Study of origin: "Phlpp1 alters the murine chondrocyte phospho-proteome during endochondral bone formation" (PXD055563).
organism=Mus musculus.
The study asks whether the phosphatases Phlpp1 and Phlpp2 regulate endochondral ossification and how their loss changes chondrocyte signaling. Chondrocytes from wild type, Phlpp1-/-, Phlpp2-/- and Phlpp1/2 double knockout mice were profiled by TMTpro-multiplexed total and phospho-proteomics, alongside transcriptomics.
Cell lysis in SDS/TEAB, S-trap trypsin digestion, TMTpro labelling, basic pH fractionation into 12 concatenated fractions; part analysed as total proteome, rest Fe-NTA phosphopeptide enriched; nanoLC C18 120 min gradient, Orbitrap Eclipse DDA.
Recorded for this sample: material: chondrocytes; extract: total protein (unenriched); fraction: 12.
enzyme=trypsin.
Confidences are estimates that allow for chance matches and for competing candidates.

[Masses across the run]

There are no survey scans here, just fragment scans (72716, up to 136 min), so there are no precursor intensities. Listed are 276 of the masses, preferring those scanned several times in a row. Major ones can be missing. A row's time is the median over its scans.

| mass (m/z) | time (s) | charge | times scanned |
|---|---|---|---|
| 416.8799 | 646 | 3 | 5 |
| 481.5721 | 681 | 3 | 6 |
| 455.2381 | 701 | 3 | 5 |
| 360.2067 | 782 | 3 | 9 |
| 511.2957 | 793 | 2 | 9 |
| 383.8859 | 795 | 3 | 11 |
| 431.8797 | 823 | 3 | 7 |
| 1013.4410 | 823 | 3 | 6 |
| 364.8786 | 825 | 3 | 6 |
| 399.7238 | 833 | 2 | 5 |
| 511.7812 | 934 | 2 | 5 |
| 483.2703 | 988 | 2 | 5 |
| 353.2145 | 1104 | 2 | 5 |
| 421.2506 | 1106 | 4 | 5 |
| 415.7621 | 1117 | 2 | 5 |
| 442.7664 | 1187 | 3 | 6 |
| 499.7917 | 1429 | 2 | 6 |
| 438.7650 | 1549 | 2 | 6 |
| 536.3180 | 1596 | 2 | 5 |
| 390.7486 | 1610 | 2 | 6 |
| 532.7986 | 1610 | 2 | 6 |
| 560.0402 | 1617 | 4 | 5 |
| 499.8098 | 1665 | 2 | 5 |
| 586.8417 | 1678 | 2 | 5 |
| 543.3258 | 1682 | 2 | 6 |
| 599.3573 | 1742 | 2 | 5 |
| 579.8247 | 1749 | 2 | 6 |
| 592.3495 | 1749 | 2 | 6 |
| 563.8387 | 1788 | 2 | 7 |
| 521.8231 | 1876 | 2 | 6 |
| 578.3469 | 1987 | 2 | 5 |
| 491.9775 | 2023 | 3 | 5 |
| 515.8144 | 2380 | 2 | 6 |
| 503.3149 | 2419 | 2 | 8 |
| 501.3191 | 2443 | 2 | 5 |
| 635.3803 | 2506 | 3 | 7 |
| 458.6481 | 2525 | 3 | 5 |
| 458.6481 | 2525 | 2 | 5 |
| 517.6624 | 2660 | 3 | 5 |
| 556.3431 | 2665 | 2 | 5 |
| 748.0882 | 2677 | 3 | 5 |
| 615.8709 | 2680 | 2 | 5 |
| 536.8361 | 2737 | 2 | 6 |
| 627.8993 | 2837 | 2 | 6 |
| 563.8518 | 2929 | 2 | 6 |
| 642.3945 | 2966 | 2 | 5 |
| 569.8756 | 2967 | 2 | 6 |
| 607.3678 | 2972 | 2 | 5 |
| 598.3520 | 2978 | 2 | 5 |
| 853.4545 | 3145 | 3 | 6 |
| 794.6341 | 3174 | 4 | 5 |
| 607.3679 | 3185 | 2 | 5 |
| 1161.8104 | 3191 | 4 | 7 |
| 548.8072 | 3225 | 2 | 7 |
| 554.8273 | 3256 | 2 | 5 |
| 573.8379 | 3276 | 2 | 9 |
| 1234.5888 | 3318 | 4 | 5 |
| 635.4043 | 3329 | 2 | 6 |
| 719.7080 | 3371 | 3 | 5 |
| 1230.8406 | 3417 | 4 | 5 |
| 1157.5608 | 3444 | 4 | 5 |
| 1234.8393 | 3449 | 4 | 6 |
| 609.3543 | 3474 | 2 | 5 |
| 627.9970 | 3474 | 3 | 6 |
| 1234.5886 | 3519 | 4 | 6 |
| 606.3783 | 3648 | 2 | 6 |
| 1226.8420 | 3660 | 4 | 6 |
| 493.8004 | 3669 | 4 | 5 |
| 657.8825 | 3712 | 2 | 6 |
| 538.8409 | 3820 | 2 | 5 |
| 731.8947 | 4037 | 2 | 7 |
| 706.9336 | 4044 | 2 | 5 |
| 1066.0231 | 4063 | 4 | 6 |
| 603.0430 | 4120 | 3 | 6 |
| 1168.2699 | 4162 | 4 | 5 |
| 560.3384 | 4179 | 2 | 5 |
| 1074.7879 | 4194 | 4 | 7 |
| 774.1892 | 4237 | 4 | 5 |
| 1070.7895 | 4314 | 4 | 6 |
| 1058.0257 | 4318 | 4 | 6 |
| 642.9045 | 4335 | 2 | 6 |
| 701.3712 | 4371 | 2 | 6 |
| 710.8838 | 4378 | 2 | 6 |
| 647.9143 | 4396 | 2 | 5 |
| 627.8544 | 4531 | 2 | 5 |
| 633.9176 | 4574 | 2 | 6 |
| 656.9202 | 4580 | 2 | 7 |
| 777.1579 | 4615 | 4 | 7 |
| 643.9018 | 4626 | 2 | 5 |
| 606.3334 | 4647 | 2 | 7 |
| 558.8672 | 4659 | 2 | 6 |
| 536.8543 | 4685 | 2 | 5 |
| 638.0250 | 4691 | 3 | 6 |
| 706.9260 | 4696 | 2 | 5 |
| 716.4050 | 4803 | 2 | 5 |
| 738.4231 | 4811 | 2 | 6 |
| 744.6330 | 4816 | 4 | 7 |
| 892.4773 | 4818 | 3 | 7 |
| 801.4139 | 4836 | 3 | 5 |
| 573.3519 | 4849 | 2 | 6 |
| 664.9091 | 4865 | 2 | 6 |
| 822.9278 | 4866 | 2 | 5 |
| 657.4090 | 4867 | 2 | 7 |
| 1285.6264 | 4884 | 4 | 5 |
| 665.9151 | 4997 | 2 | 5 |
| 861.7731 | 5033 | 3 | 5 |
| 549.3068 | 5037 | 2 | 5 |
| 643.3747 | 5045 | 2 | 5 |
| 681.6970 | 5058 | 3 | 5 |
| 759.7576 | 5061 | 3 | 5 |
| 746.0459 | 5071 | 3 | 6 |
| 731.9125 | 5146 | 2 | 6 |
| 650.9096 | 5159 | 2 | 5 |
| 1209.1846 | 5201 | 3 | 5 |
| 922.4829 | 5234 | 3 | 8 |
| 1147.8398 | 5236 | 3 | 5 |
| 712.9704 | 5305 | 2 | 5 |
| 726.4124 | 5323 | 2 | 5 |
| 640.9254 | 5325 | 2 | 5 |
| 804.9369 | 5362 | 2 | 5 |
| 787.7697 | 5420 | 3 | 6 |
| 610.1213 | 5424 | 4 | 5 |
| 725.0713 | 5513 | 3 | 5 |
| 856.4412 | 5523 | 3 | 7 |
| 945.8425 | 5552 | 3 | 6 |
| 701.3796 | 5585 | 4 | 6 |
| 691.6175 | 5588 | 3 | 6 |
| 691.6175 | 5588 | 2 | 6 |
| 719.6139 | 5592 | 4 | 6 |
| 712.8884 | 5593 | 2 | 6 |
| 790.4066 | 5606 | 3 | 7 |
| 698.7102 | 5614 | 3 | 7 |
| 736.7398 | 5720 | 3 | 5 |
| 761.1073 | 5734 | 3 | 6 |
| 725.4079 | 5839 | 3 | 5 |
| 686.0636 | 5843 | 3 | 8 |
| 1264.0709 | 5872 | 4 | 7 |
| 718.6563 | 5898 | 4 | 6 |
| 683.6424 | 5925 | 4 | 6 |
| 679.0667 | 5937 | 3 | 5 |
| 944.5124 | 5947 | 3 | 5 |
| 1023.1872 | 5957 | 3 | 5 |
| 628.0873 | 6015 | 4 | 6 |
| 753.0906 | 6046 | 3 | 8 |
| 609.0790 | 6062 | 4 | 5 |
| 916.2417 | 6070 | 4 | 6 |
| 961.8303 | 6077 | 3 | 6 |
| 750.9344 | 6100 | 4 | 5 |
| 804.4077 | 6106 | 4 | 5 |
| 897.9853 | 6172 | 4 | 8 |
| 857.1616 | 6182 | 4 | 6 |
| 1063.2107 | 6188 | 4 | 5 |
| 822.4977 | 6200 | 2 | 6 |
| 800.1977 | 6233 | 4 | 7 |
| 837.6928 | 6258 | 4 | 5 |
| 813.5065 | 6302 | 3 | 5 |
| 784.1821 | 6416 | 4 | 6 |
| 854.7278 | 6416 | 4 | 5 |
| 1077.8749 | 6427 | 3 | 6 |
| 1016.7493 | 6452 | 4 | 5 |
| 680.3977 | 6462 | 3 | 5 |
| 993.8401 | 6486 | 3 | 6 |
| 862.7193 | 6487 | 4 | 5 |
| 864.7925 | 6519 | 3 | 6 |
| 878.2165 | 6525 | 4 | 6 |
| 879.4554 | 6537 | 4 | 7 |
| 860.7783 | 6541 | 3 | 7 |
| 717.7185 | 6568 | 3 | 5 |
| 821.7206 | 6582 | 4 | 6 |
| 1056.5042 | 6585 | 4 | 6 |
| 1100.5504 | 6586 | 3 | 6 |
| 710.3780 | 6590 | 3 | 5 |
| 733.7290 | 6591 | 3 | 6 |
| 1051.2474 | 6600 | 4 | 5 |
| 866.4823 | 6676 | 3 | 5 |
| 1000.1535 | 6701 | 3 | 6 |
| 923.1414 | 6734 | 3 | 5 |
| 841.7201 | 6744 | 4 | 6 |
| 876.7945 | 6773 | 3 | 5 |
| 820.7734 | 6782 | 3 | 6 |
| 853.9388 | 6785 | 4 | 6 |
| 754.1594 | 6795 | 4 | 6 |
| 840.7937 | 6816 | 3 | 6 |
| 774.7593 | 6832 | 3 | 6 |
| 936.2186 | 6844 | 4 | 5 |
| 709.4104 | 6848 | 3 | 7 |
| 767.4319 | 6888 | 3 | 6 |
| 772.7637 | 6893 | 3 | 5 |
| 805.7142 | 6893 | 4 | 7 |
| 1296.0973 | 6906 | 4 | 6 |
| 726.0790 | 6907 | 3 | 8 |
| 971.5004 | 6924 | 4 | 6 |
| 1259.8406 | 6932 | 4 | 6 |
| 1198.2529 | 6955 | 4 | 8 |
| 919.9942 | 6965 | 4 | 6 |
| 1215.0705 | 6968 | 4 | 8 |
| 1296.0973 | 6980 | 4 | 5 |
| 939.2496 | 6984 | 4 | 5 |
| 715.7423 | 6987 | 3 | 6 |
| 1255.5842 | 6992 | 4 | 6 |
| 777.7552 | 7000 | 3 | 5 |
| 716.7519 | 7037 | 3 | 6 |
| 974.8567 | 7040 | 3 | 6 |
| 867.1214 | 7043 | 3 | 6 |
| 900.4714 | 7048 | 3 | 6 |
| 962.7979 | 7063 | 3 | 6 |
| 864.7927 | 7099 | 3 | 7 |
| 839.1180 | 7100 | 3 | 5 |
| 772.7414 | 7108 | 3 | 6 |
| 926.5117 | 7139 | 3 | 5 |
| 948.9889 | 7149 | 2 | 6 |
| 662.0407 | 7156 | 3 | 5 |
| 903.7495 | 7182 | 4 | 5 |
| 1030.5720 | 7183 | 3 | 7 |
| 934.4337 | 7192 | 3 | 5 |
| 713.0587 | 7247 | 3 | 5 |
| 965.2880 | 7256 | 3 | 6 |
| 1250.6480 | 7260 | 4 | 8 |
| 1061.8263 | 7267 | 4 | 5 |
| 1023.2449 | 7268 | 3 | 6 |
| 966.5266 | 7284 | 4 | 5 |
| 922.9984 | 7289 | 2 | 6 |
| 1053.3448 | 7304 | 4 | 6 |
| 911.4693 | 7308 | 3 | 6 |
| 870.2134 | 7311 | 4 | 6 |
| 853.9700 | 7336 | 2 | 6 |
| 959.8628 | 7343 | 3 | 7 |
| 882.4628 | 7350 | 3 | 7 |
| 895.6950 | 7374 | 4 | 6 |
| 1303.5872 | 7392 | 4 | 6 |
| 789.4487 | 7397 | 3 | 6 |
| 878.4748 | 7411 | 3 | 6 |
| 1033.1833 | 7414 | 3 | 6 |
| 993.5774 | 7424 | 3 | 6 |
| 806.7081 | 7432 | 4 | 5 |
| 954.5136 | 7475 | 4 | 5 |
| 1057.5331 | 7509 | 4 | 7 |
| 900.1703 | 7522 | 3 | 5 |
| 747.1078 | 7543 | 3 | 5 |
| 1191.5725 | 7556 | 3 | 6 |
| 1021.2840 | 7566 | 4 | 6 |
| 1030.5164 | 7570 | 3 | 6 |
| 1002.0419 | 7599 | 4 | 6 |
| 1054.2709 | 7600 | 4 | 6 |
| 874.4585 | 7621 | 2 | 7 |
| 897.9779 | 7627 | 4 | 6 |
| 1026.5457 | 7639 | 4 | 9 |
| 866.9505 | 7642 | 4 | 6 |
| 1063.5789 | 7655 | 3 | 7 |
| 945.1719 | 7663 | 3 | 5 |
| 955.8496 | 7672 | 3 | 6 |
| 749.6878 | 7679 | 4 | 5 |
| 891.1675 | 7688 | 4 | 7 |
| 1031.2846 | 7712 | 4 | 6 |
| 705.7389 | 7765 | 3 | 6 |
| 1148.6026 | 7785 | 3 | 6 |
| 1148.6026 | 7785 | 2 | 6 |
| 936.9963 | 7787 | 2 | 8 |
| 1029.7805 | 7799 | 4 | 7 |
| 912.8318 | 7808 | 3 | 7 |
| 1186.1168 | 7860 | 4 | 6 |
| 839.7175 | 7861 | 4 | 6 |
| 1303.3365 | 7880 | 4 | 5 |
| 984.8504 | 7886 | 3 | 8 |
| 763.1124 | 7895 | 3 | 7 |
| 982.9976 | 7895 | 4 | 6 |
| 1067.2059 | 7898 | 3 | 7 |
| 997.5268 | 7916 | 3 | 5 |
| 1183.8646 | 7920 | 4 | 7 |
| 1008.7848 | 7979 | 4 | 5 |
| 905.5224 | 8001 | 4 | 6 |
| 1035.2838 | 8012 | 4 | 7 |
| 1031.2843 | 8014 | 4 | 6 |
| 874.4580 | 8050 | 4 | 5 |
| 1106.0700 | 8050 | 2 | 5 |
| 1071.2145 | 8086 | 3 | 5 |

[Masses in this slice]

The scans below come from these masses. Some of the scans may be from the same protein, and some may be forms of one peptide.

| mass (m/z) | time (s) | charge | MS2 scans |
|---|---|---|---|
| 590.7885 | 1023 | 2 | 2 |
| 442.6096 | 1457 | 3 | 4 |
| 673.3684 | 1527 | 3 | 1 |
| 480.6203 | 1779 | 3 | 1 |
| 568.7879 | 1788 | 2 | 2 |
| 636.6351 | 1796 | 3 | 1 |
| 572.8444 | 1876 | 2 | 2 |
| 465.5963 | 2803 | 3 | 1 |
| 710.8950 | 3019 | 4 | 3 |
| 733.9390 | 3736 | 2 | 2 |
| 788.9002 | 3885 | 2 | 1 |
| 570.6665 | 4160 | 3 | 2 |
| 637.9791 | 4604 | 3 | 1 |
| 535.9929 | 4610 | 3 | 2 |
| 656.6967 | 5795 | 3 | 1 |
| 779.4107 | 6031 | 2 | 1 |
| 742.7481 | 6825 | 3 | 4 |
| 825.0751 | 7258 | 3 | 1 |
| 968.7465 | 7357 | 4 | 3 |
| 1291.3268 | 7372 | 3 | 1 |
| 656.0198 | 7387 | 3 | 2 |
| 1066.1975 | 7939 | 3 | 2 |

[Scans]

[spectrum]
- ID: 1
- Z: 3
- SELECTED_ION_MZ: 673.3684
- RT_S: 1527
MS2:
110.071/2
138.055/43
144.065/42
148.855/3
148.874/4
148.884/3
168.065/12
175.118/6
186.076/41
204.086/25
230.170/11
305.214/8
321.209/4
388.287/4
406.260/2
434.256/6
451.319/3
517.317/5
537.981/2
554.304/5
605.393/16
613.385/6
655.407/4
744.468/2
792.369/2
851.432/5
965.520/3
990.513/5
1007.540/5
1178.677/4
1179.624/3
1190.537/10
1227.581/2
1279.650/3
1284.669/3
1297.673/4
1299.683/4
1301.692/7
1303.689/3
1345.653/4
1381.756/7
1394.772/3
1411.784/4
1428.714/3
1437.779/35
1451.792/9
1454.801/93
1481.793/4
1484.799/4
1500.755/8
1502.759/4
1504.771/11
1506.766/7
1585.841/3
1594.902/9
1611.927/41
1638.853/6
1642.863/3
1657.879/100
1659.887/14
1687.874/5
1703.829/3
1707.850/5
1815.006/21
Matched peaks:
ion	m/z
y(1)	451.319
y(3)	605.393
y(8)	1178.677
b(1)	434.256
b(6)	1007.540
y(4)-NH3	744.468
b(6)-NH3	990.513
a(1)	406.260
HexNAc fragment oxonium	138.055
HexNAc fragment oxonium	144.065
HexNAc-2H2O oxonium	168.065
HexNAc-H2O oxonium	186.076
HexNAc oxonium	204.086
Y0+++	537.981
Y0	1611.927
Y1	1815.006
cleaved tag	305.214
Sequence: (+304.21)-ESTTQRPGK(+304.21) + O-linked sugar of composition HexNAc2 (+406.159 Da) (site open)
Chance of being right: 90%
Protein: Inactive serine protease 35 (Prss35, Q8C0F9)

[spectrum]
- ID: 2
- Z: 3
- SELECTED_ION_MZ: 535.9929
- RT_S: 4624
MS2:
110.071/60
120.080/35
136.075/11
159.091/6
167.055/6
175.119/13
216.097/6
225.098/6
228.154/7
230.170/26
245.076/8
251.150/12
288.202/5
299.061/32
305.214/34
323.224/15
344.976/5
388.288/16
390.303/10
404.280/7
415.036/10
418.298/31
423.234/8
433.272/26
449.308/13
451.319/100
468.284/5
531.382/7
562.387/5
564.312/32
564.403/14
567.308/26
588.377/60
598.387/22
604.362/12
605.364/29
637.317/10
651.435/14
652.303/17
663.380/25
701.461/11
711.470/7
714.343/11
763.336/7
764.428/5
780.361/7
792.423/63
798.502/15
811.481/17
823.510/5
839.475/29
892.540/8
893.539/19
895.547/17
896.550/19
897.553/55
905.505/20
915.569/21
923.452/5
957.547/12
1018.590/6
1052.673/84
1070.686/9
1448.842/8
Matched peaks:
ion	m/z
y(1)	451.319
y(2)	588.377
y(3)	701.461
b(1)	433.272
b(2)	564.312
b(3)	663.380
b(4)	792.423
b(5)	905.505
b(6)	1018.590
a(4)	764.428
imm H	110.071
cleaved tag	305.214
Sequence: (+304.21)-QMVEILHK(+304.21)
Chance of being right: 99%
Protein: Glutaredoxin-3 (Glrx3, Q9CQM9)

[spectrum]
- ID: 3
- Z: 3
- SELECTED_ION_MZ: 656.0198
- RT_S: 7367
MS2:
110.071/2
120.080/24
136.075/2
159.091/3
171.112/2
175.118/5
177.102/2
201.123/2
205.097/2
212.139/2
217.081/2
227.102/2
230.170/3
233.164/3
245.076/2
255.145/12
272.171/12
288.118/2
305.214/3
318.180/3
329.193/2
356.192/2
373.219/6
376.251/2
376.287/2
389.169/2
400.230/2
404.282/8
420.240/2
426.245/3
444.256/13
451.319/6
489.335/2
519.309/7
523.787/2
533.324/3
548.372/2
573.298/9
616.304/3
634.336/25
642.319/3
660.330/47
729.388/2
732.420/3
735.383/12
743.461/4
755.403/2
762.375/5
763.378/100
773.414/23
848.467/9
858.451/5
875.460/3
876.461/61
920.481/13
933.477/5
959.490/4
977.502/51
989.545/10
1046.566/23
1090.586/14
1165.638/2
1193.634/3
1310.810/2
Matched peaks:
ion	m/z
y(1)	175.118
y(2)	272.171
y(3)	373.219
y(4)	444.256
y(5)	573.298
y(6)	660.330
y(7)	773.414
y(8)	920.481
y(9)	977.502
y(10)	1090.586
b(1)	404.282
b(2)	519.309
b(3)	634.336
b(4)	763.378
b(5)	876.461
b(6)	989.545
b(7)	1046.566
b(8)	1193.634
y(2)-NH3	255.145
y(3)-NH3	356.192
y(4)-H2O	426.245
y(6)-H2O	642.319
y(7)-H2O	755.403
y(9)-H2O	959.490
b(5)-H2O	858.451
a(1)	376.287
a(4)	735.383
a(5)	848.467
a(8)	1165.638
int(LG)	171.112
int(GF-CO)	177.102
int(IS)	201.123
int(GF)	205.097
int(SE)	217.081
int(DE)	245.076
int(SEA)	288.118
int(LGF)	318.180
imm F	120.080
cleaved tag	305.214
Sequence: (+304.21)-VDDEILGFISEATPR
Chance of being right: 99%
Protein: Lamina-associated polypeptide 2, isoforms alpha/zeta (Tmpo, Q61033)

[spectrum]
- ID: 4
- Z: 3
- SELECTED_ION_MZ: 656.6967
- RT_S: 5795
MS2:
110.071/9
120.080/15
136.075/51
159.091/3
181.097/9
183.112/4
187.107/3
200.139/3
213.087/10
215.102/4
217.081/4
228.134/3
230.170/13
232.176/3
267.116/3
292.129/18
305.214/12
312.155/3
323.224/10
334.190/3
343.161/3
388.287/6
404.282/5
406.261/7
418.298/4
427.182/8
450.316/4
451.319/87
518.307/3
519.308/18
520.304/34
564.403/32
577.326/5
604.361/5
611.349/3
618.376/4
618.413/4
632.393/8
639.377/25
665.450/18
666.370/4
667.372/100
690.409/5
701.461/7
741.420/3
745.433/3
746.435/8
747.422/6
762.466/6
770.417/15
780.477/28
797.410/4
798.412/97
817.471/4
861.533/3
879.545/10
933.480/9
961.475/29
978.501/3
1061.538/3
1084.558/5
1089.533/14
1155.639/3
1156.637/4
Matched peaks:
ion	m/z
y(1)	451.319
y(2)	564.403
y(3)	665.450
y(4)	780.477
y(5)	879.545
b(1)	406.261
b(2)	520.304
b(3)	667.372
b(4)	798.412
b(5)	961.475
b(6)	1089.533
y(4)-H2O	762.466
y(5)-H2O	861.533
y(7)-NH3++	577.326
a(3)	639.377
a(4)	770.417
a(5)	933.480
a(6)	1061.538
int(VD-CO)	187.107
int(QV-CO)	200.139
int(VD)	215.102
int(DT)	217.081
int(QV)	228.134
int(YQ)	292.129
int(QVD)	343.161
imm F	120.080
imm Y	136.075
cleaved tag	305.214
Sequence: (+304.21)-TNFMYQVDTLK(+304.21)
Chance of being right: 99%
Protein: Leucine-rich repeat flightless-interacting protein 1 (Lrrfip1, Q3UZ39)
Probable co-eluting peptide: (+304.21)-VDINAPDVDVQGPDWHLK(+304.21), 4+, precursor 657.36. Ions: b(2) 519.308, b(3) 632.393, y(3) 701.461, b(4) 746.435, b(5) 817.471, y(7) 1156.637

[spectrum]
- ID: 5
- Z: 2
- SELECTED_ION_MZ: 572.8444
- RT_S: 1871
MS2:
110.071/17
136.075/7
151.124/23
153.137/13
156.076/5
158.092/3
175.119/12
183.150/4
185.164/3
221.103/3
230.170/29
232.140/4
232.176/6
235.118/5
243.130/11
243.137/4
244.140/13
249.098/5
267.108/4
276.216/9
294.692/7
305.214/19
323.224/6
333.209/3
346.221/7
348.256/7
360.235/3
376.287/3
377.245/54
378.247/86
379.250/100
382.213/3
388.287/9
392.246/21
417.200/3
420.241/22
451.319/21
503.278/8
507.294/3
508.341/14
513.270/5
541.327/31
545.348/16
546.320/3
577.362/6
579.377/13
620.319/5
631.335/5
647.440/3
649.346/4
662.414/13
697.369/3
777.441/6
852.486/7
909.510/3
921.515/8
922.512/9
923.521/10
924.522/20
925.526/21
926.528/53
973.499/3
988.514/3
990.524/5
Matched peaks: nothing assigned
Sequence: no confident match

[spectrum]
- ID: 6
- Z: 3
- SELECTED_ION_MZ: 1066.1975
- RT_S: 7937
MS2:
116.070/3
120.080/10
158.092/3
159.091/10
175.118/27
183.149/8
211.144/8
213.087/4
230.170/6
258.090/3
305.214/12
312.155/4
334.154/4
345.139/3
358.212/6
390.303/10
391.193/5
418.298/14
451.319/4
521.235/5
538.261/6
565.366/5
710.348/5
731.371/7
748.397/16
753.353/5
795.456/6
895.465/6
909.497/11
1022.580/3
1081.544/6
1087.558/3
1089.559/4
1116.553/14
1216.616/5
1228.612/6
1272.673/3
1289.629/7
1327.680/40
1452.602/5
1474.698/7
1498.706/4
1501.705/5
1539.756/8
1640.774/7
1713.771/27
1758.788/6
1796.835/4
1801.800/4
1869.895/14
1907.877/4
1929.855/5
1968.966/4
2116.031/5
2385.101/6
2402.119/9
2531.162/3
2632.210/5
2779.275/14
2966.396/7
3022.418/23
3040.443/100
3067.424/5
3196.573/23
Matched peaks: nothing assigned
Sequence: not identified

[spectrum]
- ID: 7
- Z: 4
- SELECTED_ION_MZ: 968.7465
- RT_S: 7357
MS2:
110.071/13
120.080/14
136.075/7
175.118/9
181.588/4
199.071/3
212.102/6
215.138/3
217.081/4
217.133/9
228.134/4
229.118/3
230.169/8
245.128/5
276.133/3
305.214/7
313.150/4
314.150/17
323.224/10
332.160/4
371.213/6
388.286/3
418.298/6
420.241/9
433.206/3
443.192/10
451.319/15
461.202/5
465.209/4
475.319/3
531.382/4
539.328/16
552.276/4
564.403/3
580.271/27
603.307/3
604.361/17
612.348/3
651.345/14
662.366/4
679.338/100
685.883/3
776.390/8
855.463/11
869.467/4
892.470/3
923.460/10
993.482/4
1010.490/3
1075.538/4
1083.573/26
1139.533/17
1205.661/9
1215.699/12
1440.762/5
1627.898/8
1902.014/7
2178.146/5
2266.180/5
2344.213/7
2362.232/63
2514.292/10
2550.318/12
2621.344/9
Matched peaks:
ion	m/z
y(1)	175.118
y(5)	539.328
y(17)	1902.014
b(1)	420.241
b(2)	580.271
b(3)	679.338
b(4)	776.390
b(5)	923.460
b(6)	1010.490
b(7)	1139.533
y(11)-NH3	1205.661
y(16)-NH3++	869.467
y(22)-NH3	2344.213
a(2)	552.276
a(3)	651.345
int(SE-H2O)	199.071
int(SE)	217.081
int(PF-CO)	217.133
int(PF)	245.128
int(FQ)	276.133
int(PSGA)	313.150
int(PFS-H2O)	314.150
int(PFS)	332.160
int(PFSE)	461.202
imm F	120.080
cleaved tag	305.214
Sequence: (+304.21)-DC(+57.02)VPFSELASTPSGAFFQGISFPEISTRPPLGR
Chance of being right: 90%
Protein: Lamina-associated polypeptide 2, isoforms alpha/zeta (Tmpo, Q61033)

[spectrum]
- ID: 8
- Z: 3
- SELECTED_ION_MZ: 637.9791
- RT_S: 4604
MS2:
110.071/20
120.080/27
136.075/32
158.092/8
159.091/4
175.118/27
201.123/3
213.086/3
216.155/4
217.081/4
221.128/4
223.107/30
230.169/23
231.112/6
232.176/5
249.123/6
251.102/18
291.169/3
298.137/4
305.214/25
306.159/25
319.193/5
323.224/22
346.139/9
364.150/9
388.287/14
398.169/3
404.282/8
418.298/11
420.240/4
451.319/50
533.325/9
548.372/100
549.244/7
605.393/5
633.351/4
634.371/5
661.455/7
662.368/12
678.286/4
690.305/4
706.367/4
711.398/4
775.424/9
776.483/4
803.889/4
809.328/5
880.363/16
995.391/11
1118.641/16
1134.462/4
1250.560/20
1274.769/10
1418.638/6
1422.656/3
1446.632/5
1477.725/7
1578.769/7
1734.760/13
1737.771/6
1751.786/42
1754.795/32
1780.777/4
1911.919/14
Matched peaks:
ion	m/z
y(1)	175.118
y(2)	306.159
y(4)	549.244
y(5)	678.286
y(6)	809.328
y(7)	880.363
y(8)	995.391
y(10)	1250.560
y(11)++	690.305
b(1)	404.282
b(2)	533.325
b(3)	662.368
b(10)	1477.725
b(11)++	803.889
y(1)-NH3	158.092
y(9)-NH3	1134.462
a(3)	634.371
parent	1911.919
cleaved tag	305.214
Sequence: (+304.21)-VEEVRDAMENEMR
Chance of being right: 99%
Protein: MICOS complex subunit Mic60 (Immt, Q8CAQ8)

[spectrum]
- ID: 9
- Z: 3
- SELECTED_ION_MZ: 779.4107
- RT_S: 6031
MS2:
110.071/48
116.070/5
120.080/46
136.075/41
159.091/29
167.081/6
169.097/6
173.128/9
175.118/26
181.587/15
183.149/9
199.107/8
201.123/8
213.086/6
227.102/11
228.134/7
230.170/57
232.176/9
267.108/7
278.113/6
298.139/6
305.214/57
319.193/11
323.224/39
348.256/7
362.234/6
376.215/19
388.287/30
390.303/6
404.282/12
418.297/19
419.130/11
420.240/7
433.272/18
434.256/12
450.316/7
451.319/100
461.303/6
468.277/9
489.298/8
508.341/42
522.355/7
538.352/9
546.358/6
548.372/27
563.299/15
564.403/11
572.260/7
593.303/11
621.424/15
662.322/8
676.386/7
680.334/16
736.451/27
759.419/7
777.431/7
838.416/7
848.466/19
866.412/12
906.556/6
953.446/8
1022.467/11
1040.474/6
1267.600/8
Matched peaks:
ion	m/z
y(1)	451.319
y(2)	508.341
y(3)	621.424
y(4)	736.451
y(6)	906.556
b(1)	433.272
b(2)	593.303
b(3)	680.334
b(4)	866.412
b(5)	953.446
b(6)	1040.474
b(8)	1267.600
b(3)-H2O	662.322
b(6)-H2O	1022.467
a(4)	838.416
imm Y	136.075
imm W	159.091
cleaved tag	305.214
Sequence: (+304.21)-QC(+57.02)SWSSLNYGIDLGK(+304.21)
Chance of being right: 99%
Protein: Collagen triple helix repeat-containing protein 1 (Cthrc1, Q9D1D6)

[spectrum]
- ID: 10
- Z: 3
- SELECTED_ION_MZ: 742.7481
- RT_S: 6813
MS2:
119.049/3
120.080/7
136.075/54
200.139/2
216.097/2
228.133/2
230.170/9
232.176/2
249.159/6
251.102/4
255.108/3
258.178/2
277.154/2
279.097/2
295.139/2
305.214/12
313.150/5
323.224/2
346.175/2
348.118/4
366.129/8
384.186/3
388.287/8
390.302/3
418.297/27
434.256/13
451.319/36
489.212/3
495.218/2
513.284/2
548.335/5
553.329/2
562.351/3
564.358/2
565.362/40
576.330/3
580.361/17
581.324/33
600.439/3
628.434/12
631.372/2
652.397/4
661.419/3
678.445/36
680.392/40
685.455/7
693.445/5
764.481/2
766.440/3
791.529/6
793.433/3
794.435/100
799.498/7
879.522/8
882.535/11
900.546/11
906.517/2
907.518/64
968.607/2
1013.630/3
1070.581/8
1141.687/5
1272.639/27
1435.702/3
Matched peaks:
ion	m/z
y(1)	451.319
y(2)	565.362
y(3)	678.445
y(4)	791.529
b(1)	434.256
b(2)	581.324
b(3)	680.392
b(4)	794.435
b(5)	907.518
b(6)	1070.581
b(8)	1272.639
b(9)	1435.702
y(2)-NH3	548.335
y(3)-NH3	661.419
a(2)	553.329
a(3)	652.397
a(4)	766.440
a(5)	879.522
int(NL-CO)	200.139
int(NL)	228.133
int(LY-CO)	249.159
int(YS)	251.102
int(LY)	277.154
int(DY)	279.097
int(YSD-H2O)	348.118
int(YSD)	366.129
imm F	120.080
imm Y	136.075
cleaved tag	305.214
Sequence: (+304.21)-EFVNLYSDYILNK(+304.21)
Chance of being right: 99%
Protein: Ubiquitin-protein ligase E3A (Ube3a, O08759)

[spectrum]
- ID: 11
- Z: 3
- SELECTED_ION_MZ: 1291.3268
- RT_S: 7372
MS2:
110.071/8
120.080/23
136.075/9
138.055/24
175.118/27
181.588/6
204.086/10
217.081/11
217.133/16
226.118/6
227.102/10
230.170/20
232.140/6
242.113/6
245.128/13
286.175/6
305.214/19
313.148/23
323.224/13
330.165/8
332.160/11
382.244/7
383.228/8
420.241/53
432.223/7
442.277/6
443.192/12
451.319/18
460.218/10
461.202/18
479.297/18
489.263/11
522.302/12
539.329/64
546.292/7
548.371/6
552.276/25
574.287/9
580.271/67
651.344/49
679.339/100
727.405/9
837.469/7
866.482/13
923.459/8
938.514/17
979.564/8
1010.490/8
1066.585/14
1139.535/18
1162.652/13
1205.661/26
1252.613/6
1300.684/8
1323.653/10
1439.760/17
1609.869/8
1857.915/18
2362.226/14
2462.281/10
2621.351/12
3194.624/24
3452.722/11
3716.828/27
The same neutral mass as scan 7, at another charge and at about the same time. The peaks in common include that scan's b(1), b(2), b(3), b(5), b(6), b(7), y(1) and y(5).
Matched peaks:
ion	m/z
y(1)	175.118
y(2)	232.140
y(4)	442.277
y(5)	539.329
y(23)	2462.281
y(32)	3452.722
b(1)	420.241
b(2)	580.271
b(3)	679.339
b(5)	923.459
b(6)	1010.490
b(7)	1139.535
b(8)	1252.613
b(9)	1323.653
y(5)-NH3	522.302
y(8)-NH3	866.482
y(9)-NH3	979.564
y(11)-NH3	1205.661
y(13)-NH3	1439.760
y(15)-NH3	1609.869
a(2)	552.276
a(3)	651.344
int(SE)	217.081
int(PF-CO)	217.133
int(PE)	227.102
int(PSG)	242.113
int(PF)	245.128
int(PSGA)	313.148
int(SEL)	330.165
int(PFS)	332.160
int(PSGAF)	460.218
int(PFSE)	461.202
int(PFSEL)	574.287
imm F	120.080
cleaved tag	305.214
Sequence: (+304.21)-DC(+57.02)VPFSELASTPSGAFFQGISFPEISTRPPLGR
Chance of being right: 90%
Protein: Lamina-associated polypeptide 2, isoforms alpha/zeta (Tmpo, Q61033)

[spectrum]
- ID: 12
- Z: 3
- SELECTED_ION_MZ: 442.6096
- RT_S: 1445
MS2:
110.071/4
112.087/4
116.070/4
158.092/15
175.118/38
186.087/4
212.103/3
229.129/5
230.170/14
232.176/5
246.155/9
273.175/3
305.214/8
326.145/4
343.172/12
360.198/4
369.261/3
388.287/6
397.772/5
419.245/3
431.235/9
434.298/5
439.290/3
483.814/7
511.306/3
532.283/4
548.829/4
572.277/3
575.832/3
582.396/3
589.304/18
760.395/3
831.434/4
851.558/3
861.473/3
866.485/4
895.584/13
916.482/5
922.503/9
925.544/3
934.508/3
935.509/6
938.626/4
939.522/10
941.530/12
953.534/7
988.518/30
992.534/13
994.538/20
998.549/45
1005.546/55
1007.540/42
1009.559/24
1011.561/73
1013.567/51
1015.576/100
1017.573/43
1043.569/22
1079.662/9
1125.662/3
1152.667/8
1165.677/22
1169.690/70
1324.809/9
Matched peaks:
ion	m/z
y(1)	175.118
y(2)	246.155
y(3)	360.198
y(4)	431.235
y(5)	532.283
y(6)	589.304
b(1)++	369.261
b(2)++	397.772
b(3)	895.584
b(4)++	483.814
y(1)-NH3	158.092
y(2)-NH3	229.129
y(3)-NH3	343.172
y(6)-NH3	572.277
b(3)-H2O++	439.290
imm R-NH3	112.087
cleaved tag	305.214
Sequence: (+304.21)-K(+304.21)GTANAR
Chance of being right: 99%
Protein: Large ribosomal subunit protein eL19 (Rpl19, P84099)

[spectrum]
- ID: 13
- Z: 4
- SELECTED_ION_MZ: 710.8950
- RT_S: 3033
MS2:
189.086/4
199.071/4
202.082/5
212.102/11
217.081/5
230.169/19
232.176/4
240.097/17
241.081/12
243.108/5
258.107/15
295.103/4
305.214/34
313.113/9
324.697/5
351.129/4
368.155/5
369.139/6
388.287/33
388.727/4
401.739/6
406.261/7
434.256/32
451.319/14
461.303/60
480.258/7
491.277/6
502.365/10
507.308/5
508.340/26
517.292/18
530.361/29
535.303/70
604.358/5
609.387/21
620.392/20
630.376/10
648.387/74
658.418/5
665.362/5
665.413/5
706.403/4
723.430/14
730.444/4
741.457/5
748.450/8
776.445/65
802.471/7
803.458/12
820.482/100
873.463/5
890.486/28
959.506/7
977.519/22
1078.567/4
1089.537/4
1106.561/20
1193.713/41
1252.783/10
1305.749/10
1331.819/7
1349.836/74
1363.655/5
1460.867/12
Matched peaks:
ion	m/z
y(1)	451.319
y(2)	508.340
y(3)	609.387
y(4)	723.430
y(5)	820.482
y(6)	1252.783
y(7)	1349.836
b(1)	434.256
b(2)	535.303
b(3)	648.387
b(4)	776.445
b(5)	890.486
b(6)	977.519
b(7)	1106.561
b(9)	1363.655
y(5)-H2O	802.471
y(5)-NH3	803.458
y(5)-H2O++	401.739
y(7)-H2O	1331.819
y(8)-NH3	1460.867
y(8)-H2O++	730.444
b(2)-H2O	517.292
b(3)-H2O	630.376
b(5)-NH3	873.463
b(6)-H2O	959.506
b(7)-NH3	1089.537
a(1)	406.261
a(2)	507.308
a(3)	620.392
a(4)	748.450
a(7)	1078.567
int(SE-CO)	189.086
int(SE-H2O)	199.071
int(NS)	202.082
int(PN)	212.102
int(SE)	217.081
int(EQ-H2O)	240.097
int(QN)	243.108
int(EQ)	258.107
int(PK(+304.21)-CO)	502.365
int(PK(+304.21))	530.361
int(QPK(+304.21))	658.418
int(PK(+304.21)PN)	741.457
cleaved tag	305.214
Sequence: (+304.21)-ETLQNSEQEQPK(+304.21)PNTGK(+304.21)
Chance of being right: 99%
Protein: Leucine-rich repeat flightless-interacting protein 1 (Lrrfip1, Q3UZ39)

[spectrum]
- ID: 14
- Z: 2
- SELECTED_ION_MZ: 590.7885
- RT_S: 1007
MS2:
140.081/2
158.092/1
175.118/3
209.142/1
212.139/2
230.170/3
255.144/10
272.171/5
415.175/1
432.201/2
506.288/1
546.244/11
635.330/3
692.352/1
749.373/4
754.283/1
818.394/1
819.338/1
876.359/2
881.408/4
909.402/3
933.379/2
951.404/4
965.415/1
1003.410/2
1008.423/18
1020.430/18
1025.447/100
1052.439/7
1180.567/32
Matched peaks:
ion	m/z
y(1)	175.118
y(2)	272.171
y(3)	432.201
y(5)	546.244
y(8)	819.338
b(3)	506.288
b(4)	635.330
b(5)	692.352
b(6)	749.373
b(7)	909.402
y(1)-NH3	158.092
y(2)-NH3	255.144
y(3)-NH3	415.175
a(7)	881.408
parent	1180.567
Sequence: (+304.21)-GGSEGGC(+57.02)PR
Chance of being right: 99%
Protein: Stromal cell-derived factor 2-like protein 1 (Sdf2l1, Q9ESP1)

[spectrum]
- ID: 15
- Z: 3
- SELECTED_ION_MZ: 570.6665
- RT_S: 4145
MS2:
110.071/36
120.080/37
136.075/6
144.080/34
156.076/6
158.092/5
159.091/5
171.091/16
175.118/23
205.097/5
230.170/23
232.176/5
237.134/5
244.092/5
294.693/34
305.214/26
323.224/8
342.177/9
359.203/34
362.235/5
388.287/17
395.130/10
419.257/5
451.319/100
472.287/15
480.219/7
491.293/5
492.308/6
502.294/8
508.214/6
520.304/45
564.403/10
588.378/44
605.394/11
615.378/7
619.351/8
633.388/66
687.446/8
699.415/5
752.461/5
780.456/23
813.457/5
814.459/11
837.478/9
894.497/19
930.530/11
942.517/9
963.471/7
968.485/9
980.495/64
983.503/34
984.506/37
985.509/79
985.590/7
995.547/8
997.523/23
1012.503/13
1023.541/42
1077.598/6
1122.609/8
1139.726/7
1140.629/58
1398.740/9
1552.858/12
Matched peaks:
ion	m/z
y(1)	451.319
y(2)	588.378
y(2)++	294.693
y(3)	687.446
y(6)	930.530
y(7)	1077.598
b(1)	362.235
b(2)	419.257
b(3)	520.304
b(4)	633.388
b(5)	780.456
b(6)	837.478
b(7)	894.497
b(8)	1023.541
b(9)	1122.609
b(3)-H2O	502.294
b(4)-H2O	615.378
a(3)	492.308
a(4)	605.394
a(5)	752.461
a(8)	995.547
int(FG)	205.097
int(VH)	237.134
int(GGE)	244.092
imm H	110.071
imm F	120.080
cleaved tag	305.214
Sequence: (+304.21)-GGTLFGGEVHK(+304.21)
Chance of being right: 99%
Protein: Lamina-associated polypeptide 2, isoforms alpha/zeta (Tmpo, Q61033)

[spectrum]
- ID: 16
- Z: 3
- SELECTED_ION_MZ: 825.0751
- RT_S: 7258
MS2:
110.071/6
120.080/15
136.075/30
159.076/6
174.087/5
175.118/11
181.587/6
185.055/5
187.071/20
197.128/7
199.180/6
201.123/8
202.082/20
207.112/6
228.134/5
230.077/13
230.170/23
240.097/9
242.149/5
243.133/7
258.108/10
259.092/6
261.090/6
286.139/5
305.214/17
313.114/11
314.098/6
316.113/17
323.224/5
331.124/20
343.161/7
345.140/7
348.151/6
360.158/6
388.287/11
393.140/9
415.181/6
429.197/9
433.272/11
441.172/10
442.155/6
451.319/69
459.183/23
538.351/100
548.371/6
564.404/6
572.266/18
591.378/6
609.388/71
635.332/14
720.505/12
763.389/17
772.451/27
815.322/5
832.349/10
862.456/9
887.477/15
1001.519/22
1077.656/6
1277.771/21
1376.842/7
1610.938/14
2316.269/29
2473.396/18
Matched peaks:
ion	m/z
y(1)	451.319
y(2)	538.351
y(3)	609.388
y(4)	772.451
y(5)	887.477
y(6)	1001.519
b(2)	202.082
b(3)	331.124
b(4)	459.183
b(5)	572.266
b(7)	832.349
y(3)-H2O	591.378
y(11)-NH3++	763.389
b(2)-NH3	185.055
b(3)-H2O	313.114
b(3)-NH3	314.098
b(4)-H2O	441.172
b(4)-NH3	442.155
b(7)-NH3	815.322
a(2)	174.087
int(AS)	159.076
int(GE)	187.071
int(IN)	228.134
int(ND)	230.077
int(EQ-H2O)	240.097
int(QI)	242.149
int(EL)	243.133
int(EQ)	258.108
int(EE)	259.092
int(ME)	261.090
int(EVG)	286.139
int(GEE)	316.113
int(IND)	343.161
int(SEQ)	345.140
int(MEV)	360.158
int(NDY)	393.140
int(EVGE)	415.181
int(GEEL)	429.197
imm Y	136.075
cleaved tag	305.214
Sequence: NSEQIMEVGEELINDYASK(+304.21)
Chance of being right: 99%
Protein: ER membrane protein complex subunit 2 (Emc2, Q9CRD2)

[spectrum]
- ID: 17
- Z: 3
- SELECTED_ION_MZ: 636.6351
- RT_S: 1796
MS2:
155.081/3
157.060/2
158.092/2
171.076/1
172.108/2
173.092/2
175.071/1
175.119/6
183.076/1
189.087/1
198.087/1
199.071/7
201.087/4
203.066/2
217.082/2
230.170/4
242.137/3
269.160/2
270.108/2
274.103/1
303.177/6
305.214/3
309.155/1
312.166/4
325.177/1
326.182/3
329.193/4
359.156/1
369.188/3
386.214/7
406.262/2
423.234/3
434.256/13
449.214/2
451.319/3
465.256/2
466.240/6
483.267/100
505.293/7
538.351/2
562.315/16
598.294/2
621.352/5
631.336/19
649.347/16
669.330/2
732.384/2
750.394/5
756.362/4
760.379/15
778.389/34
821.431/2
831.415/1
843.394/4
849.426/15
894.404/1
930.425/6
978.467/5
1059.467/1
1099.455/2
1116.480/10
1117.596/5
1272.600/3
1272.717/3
Matched peaks:
ion	m/z
y(1)	175.119
y(3)	329.193
y(4)	386.214
y(5)	483.267
y(5)++	242.137
y(6)	598.294
y(7)	669.330
y(8)	756.362
y(9)	843.394
y(10)	930.425
y(11)	1059.467
b(1)	434.256
b(2)	505.293
b(3)	562.315
b(4)	649.347
b(5)	778.389
b(6)	849.426
b(7)	978.467
y(1)-NH3	158.092
y(3)-NH3	312.166
y(4)-NH3	369.188
y(5)-NH3	466.240
b(4)-H2O	631.336
b(5)-H2O	760.379
b(6)-H2O	831.415
a(1)	406.262
a(4)	621.352
a(5)	750.394
a(6)	821.431
int(PG)	155.081
int(SS-H2O)	157.060
int(EA-CO)	173.092
int(SS)	175.071
int(EA-H2O)	183.076
int(SE-CO)	189.087
int(SE-H2O)	199.071
int(EA)	201.087
int(SE)	217.082
int(DPG)	270.108
int(GSE)	274.103
int(PGPG)	309.155
cleaved tag	305.214
Sequence: (+304.21)-EAGSEAESSSADPGPGR
Chance of being right: 99%
Protein: Ribosomal RNA processing protein 1 homolog A (Rrp1, P56183)

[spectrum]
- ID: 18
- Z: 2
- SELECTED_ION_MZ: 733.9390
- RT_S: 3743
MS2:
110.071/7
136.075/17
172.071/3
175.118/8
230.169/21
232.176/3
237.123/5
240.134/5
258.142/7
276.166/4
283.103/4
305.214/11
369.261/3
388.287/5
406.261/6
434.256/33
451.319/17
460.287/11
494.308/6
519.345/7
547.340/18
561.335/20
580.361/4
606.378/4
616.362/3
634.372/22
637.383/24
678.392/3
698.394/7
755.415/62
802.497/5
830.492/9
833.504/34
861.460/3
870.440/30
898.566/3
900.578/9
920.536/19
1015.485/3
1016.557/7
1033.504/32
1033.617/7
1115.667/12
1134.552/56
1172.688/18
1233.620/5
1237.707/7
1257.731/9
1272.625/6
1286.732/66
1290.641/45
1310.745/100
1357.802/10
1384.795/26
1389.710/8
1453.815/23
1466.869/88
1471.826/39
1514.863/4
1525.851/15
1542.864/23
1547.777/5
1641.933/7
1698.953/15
Matched peaks:
ion	m/z
y(1)	451.319
y(2)	580.361
y(3)	637.383
y(5)	833.504
y(6)	920.536
y(7)	1033.617
b(1)	434.256
b(2)	547.340
b(3)	634.372
b(5)	830.492
b(7)	1016.557
b(3)-H2O	616.362
a(1)	406.261
a(2)	519.345
a(3)	606.378
a(5)	802.497
parent	1466.869
cleaved tag	305.214
Sequence: (+304.21)-EISPVGEK(+304.21)
Chance of being right: 99%
Protein: Leucine-rich repeat flightless-interacting protein 1 (Lrrfip1, Q3UZ39)

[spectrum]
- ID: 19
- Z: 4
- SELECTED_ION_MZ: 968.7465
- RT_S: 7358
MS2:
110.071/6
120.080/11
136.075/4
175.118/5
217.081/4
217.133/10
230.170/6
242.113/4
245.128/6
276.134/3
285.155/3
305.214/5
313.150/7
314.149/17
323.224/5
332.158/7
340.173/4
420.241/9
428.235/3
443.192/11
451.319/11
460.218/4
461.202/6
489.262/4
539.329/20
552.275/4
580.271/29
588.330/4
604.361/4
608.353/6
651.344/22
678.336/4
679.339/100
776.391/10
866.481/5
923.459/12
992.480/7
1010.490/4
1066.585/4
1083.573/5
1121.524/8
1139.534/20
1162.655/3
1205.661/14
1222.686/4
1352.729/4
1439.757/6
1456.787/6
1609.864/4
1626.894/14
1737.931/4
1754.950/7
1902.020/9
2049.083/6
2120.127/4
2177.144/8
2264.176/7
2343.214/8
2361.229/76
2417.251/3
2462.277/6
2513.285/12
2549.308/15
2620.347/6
The same precursor as scan 7 and at about the same time. The peaks in common include scan 7's b(3), b(4), b(5), b(6), b(7), y(1), y(5) and y(17).
Matched peaks:
ion	m/z
y(1)	175.118
y(5)	539.329
y(11)	1222.686
y(13)	1456.787
y(15)	1626.894
y(16)	1754.950
y(17)	1902.020
y(18)	2049.083
y(19)	2120.127
y(20)	2177.144
y(21)	2264.176
y(22)	2361.229
y(23)	2462.277
y(24)	2549.308
y(25)	2620.347
b(1)	420.241
b(2)	580.271
b(3)	679.339
b(4)	776.391
b(5)	923.459
b(6)	1010.490
b(7)	1139.534
y(8)-NH3	866.481
y(11)-NH3	1205.661
y(12)-NH3	1352.729
y(13)-NH3	1439.757
y(15)-NH3	1609.864
y(16)-NH3	1737.931
y(22)-H2O	2343.214
b(6)-H2O	992.480
b(7)-H2O	1121.524
a(2)	552.275
a(3)	651.344
int(SE)	217.081
int(PF-CO)	217.133
int(PSG)	242.113
int(PF)	245.128
int(FQ)	276.134
int(PSGA)	313.150
int(PFS-H2O)	314.149
int(PFS)	332.158
int(PSGAF)	460.218
int(PFSE)	461.202
imm F	120.080
cleaved tag	305.214
Sequence: (+304.21)-DC(+57.02)VPFSELASTPSGAFFQGISFPEISTRPPLGR
Chance of being right: 99%
Protein: Lamina-associated polypeptide 2, isoforms alpha/zeta (Tmpo, Q61033)

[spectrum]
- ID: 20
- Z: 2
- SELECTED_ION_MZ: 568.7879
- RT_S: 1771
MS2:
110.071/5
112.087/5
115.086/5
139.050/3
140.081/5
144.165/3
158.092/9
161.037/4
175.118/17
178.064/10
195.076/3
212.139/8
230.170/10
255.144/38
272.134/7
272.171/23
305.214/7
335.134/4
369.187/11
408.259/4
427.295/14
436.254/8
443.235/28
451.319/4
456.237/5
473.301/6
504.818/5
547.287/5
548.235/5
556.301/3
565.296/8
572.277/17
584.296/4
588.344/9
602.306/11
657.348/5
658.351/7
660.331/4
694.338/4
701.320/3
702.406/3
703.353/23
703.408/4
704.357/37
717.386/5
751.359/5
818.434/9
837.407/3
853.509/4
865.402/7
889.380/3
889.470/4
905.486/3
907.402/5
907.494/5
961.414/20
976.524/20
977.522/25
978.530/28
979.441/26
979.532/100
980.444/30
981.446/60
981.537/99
Matched peaks:
ion	m/z
y(1)	175.118
y(2)	272.171
y(4)	443.235
y(5)	572.277
y(6)	701.320
b(1)	436.254
b(2)	565.296
b(3)	694.338
b(4)	751.359
b(5)	865.402
y(1)-NH3	158.092
y(2)-NH3	255.144
y(3)-NH3	369.187
b(2)-H2O	547.287
a(1)	408.259
a(5)	837.407
imm R-NH3	112.087
cleaved tag	305.214
Sequence: (+304.21)-MEEGNPR
Chance of being right: 99%
Protein: Serine incorporator 3 (Serinc3, Q9QZI9)

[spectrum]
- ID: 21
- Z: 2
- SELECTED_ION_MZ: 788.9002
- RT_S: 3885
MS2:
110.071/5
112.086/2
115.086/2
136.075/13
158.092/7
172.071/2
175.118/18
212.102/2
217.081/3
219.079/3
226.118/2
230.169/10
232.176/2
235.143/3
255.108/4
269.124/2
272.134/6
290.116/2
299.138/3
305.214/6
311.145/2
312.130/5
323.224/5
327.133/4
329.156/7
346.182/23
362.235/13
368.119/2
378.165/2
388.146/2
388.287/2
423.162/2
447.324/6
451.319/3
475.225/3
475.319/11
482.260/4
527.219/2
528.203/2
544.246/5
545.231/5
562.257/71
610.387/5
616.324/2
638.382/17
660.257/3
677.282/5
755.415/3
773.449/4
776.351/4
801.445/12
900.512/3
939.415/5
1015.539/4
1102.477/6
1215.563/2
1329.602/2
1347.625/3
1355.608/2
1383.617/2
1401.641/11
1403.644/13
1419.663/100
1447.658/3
Matched peaks:
ion	m/z
y(1)	175.118
y(3)	346.182
y(4)	475.225
y(5)	562.257
y(6)	677.282
y(7)	776.351
y(8)	939.415
y(9)	1102.477
y(10)	1215.563
b(1)	362.235
b(2)	475.319
b(3)	638.382
b(4)	801.445
b(5)	900.512
b(6)	1015.539
y(1)-NH3	158.092
y(2)-NH3	272.134
y(3)-NH3	329.156
y(5)-H2O	544.246
y(5)-NH3	545.231
y(6)-NH3	660.257
a(2)	447.324
a(3)	610.387
a(4)	773.449
int(GN)	172.071
int(SE)	217.081
int(YY-CO)	299.138
int(YY)	327.133
int(YVD)	378.165
int(SEGN)	388.146
imm R-NH3	112.086
imm Y	136.075
cleaved tag	305.214
Sequence: (+304.21)-GLYYVDSEGNR
Chance of being right: 99%
Protein: Proteasome subunit beta type-5 (Psmb5, O55234)

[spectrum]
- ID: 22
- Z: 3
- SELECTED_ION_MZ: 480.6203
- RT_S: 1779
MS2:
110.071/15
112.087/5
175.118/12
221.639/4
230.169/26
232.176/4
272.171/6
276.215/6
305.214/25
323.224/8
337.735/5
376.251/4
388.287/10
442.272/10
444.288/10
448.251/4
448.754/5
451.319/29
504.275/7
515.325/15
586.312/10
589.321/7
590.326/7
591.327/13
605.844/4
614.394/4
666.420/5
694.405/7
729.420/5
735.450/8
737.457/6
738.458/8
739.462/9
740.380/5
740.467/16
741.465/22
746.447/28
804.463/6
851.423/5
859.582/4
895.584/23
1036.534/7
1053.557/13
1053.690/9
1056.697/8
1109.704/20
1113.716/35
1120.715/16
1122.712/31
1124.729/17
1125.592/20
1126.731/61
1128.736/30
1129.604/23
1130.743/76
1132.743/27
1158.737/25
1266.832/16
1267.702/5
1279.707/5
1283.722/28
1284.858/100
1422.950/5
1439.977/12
Matched peaks:
ion	m/z
y(1)	451.319
y(3)	694.405
b(4)	746.447
b(2)-NH3	515.325
b(3)-NH3	614.394
b(4)-NH3	729.420
imm R-NH3	112.087
cleaved tag	305.214
Sequence: (+304.21)-RAVDNEK(+304.21)
Chance of being right: 80%
Protein: Serine incorporator 3 (Serinc3, Q9QZI9), if the peptide is right

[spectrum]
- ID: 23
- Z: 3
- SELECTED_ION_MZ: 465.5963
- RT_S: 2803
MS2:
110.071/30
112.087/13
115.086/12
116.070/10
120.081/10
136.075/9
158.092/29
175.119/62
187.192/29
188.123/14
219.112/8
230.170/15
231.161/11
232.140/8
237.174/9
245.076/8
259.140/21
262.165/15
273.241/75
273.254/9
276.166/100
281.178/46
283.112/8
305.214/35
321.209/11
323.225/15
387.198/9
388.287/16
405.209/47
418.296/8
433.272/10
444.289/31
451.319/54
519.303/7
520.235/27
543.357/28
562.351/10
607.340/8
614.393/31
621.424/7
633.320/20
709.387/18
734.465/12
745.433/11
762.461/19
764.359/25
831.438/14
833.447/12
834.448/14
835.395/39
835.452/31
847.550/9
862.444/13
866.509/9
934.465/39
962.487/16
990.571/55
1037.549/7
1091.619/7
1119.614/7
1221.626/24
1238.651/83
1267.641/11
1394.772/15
Matched peaks:
ion	m/z
y(1)	175.119
y(2)	276.166
y(3)	405.209
y(4)	520.235
y(5)	633.320
y(6)	764.359
y(7)	835.395
y(8)	934.465
b(1)++	231.161
b(4)	762.461
b(6)	990.571
b(7)	1119.614
y(1)-NH3	158.092
y(2)-NH3	259.140
y(3)-H2O	387.198
b(2)-NH3	543.357
b(3)-NH3	614.393
b(4)-NH3	745.433
a(4)	734.465
a(7)	1091.619
parent	1394.772
int(DE)	245.076
imm R-NH3	112.087
cleaved tag	305.214
Sequence: (+304.21)-RVAMIDETR
Chance of being right: 99%
Protein: MICOS complex subunit Mic60 (Immt, Q8CAQ8)

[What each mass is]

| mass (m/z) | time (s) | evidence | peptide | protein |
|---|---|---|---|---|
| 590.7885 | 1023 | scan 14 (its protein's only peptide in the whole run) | (+304.21)-GGSEGGC(+57.02)PR | Sdf2l1 (rests on one peptide) |
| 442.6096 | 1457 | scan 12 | (+304.21)-K(+304.21)GTANAR | Rpl19 |
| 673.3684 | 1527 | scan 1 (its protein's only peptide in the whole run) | (+304.21)-ESTTQRPGK(+304.21), carrying O-linked sugar of composition HexNAc2 (+406.159 Da) at an undetermined site | Prss35 (rests on one peptide) |
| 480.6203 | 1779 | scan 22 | (+304.21)-RAVDNEK(+304.21) (uncertain) | Serinc3, if the peptide is right |
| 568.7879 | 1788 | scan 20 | (+304.21)-MEEGNPR | Serinc3 |
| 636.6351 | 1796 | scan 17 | (+304.21)-EAGSEAESSSADPGPGR | Rrp1 |
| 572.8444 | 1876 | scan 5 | no label | - |
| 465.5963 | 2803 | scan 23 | (+304.21)-RVAMIDETR | Immt |
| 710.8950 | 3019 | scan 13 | (+304.21)-ETLQNSEQEQPK(+304.21)PNTGK(+304.21) | Lrrfip1 |
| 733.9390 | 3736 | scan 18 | (+304.21)-EISPVGEK(+304.21) | Lrrfip1 |
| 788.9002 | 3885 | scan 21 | (+304.21)-GLYYVDSEGNR | Psmb5 |
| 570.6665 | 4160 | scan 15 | (+304.21)-GGTLFGGEVHK(+304.21) | Tmpo |
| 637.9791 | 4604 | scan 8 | (+304.21)-VEEVRDAMENEMR | Immt |
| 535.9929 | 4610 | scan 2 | (+304.21)-QMVEILHK(+304.21) | Glrx3 |
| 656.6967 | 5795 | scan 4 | (+304.21)-TNFMYQVDTLK(+304.21) | Lrrfip1 |
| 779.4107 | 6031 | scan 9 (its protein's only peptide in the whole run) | (+304.21)-QC(+57.02)SWSSLNYGIDLGK(+304.21) | Cthrc1 (rests on one peptide) |
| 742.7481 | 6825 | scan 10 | (+304.21)-EFVNLYSDYILNK(+304.21) | Ube3a |
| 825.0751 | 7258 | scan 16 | NSEQIMEVGEELINDYASK(+304.21) | Emc2 |
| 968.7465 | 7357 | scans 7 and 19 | (+304.21)-DC(+57.02)VPFSELASTPSGAFFQGISFPEISTRPPLGR | Tmpo |
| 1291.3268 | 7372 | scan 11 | (+304.21)-DC(+57.02)VPFSELASTPSGAFFQGISFPEISTRPPLGR | Tmpo |
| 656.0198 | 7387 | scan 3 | (+304.21)-VDDEILGFISEATPR | Tmpo |
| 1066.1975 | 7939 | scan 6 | no label | - |

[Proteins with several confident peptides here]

- Scans 3, 7, 11, 15 and 19: 3 peptides of Lamina-associated polypeptide 2, isoforms alpha/zeta (Tmpo, Q61033). These scans cover residues 201-233, 535-549 and 674-684 of its 693 residues.
- Scans 4, 13 and 18: 3 peptides of Leucine-rich repeat flightless-interacting protein 1 (Lrrfip1, Q3UZ39). These scans cover residues 130-140, 260-276 and 656-663 of its 729 residues.
- Scans 8 and 23: 2 peptides of MICOS complex subunit Mic60 (Immt, Q8CAQ8). These scans cover residues 467-479 and 643-651 of its 757 residues.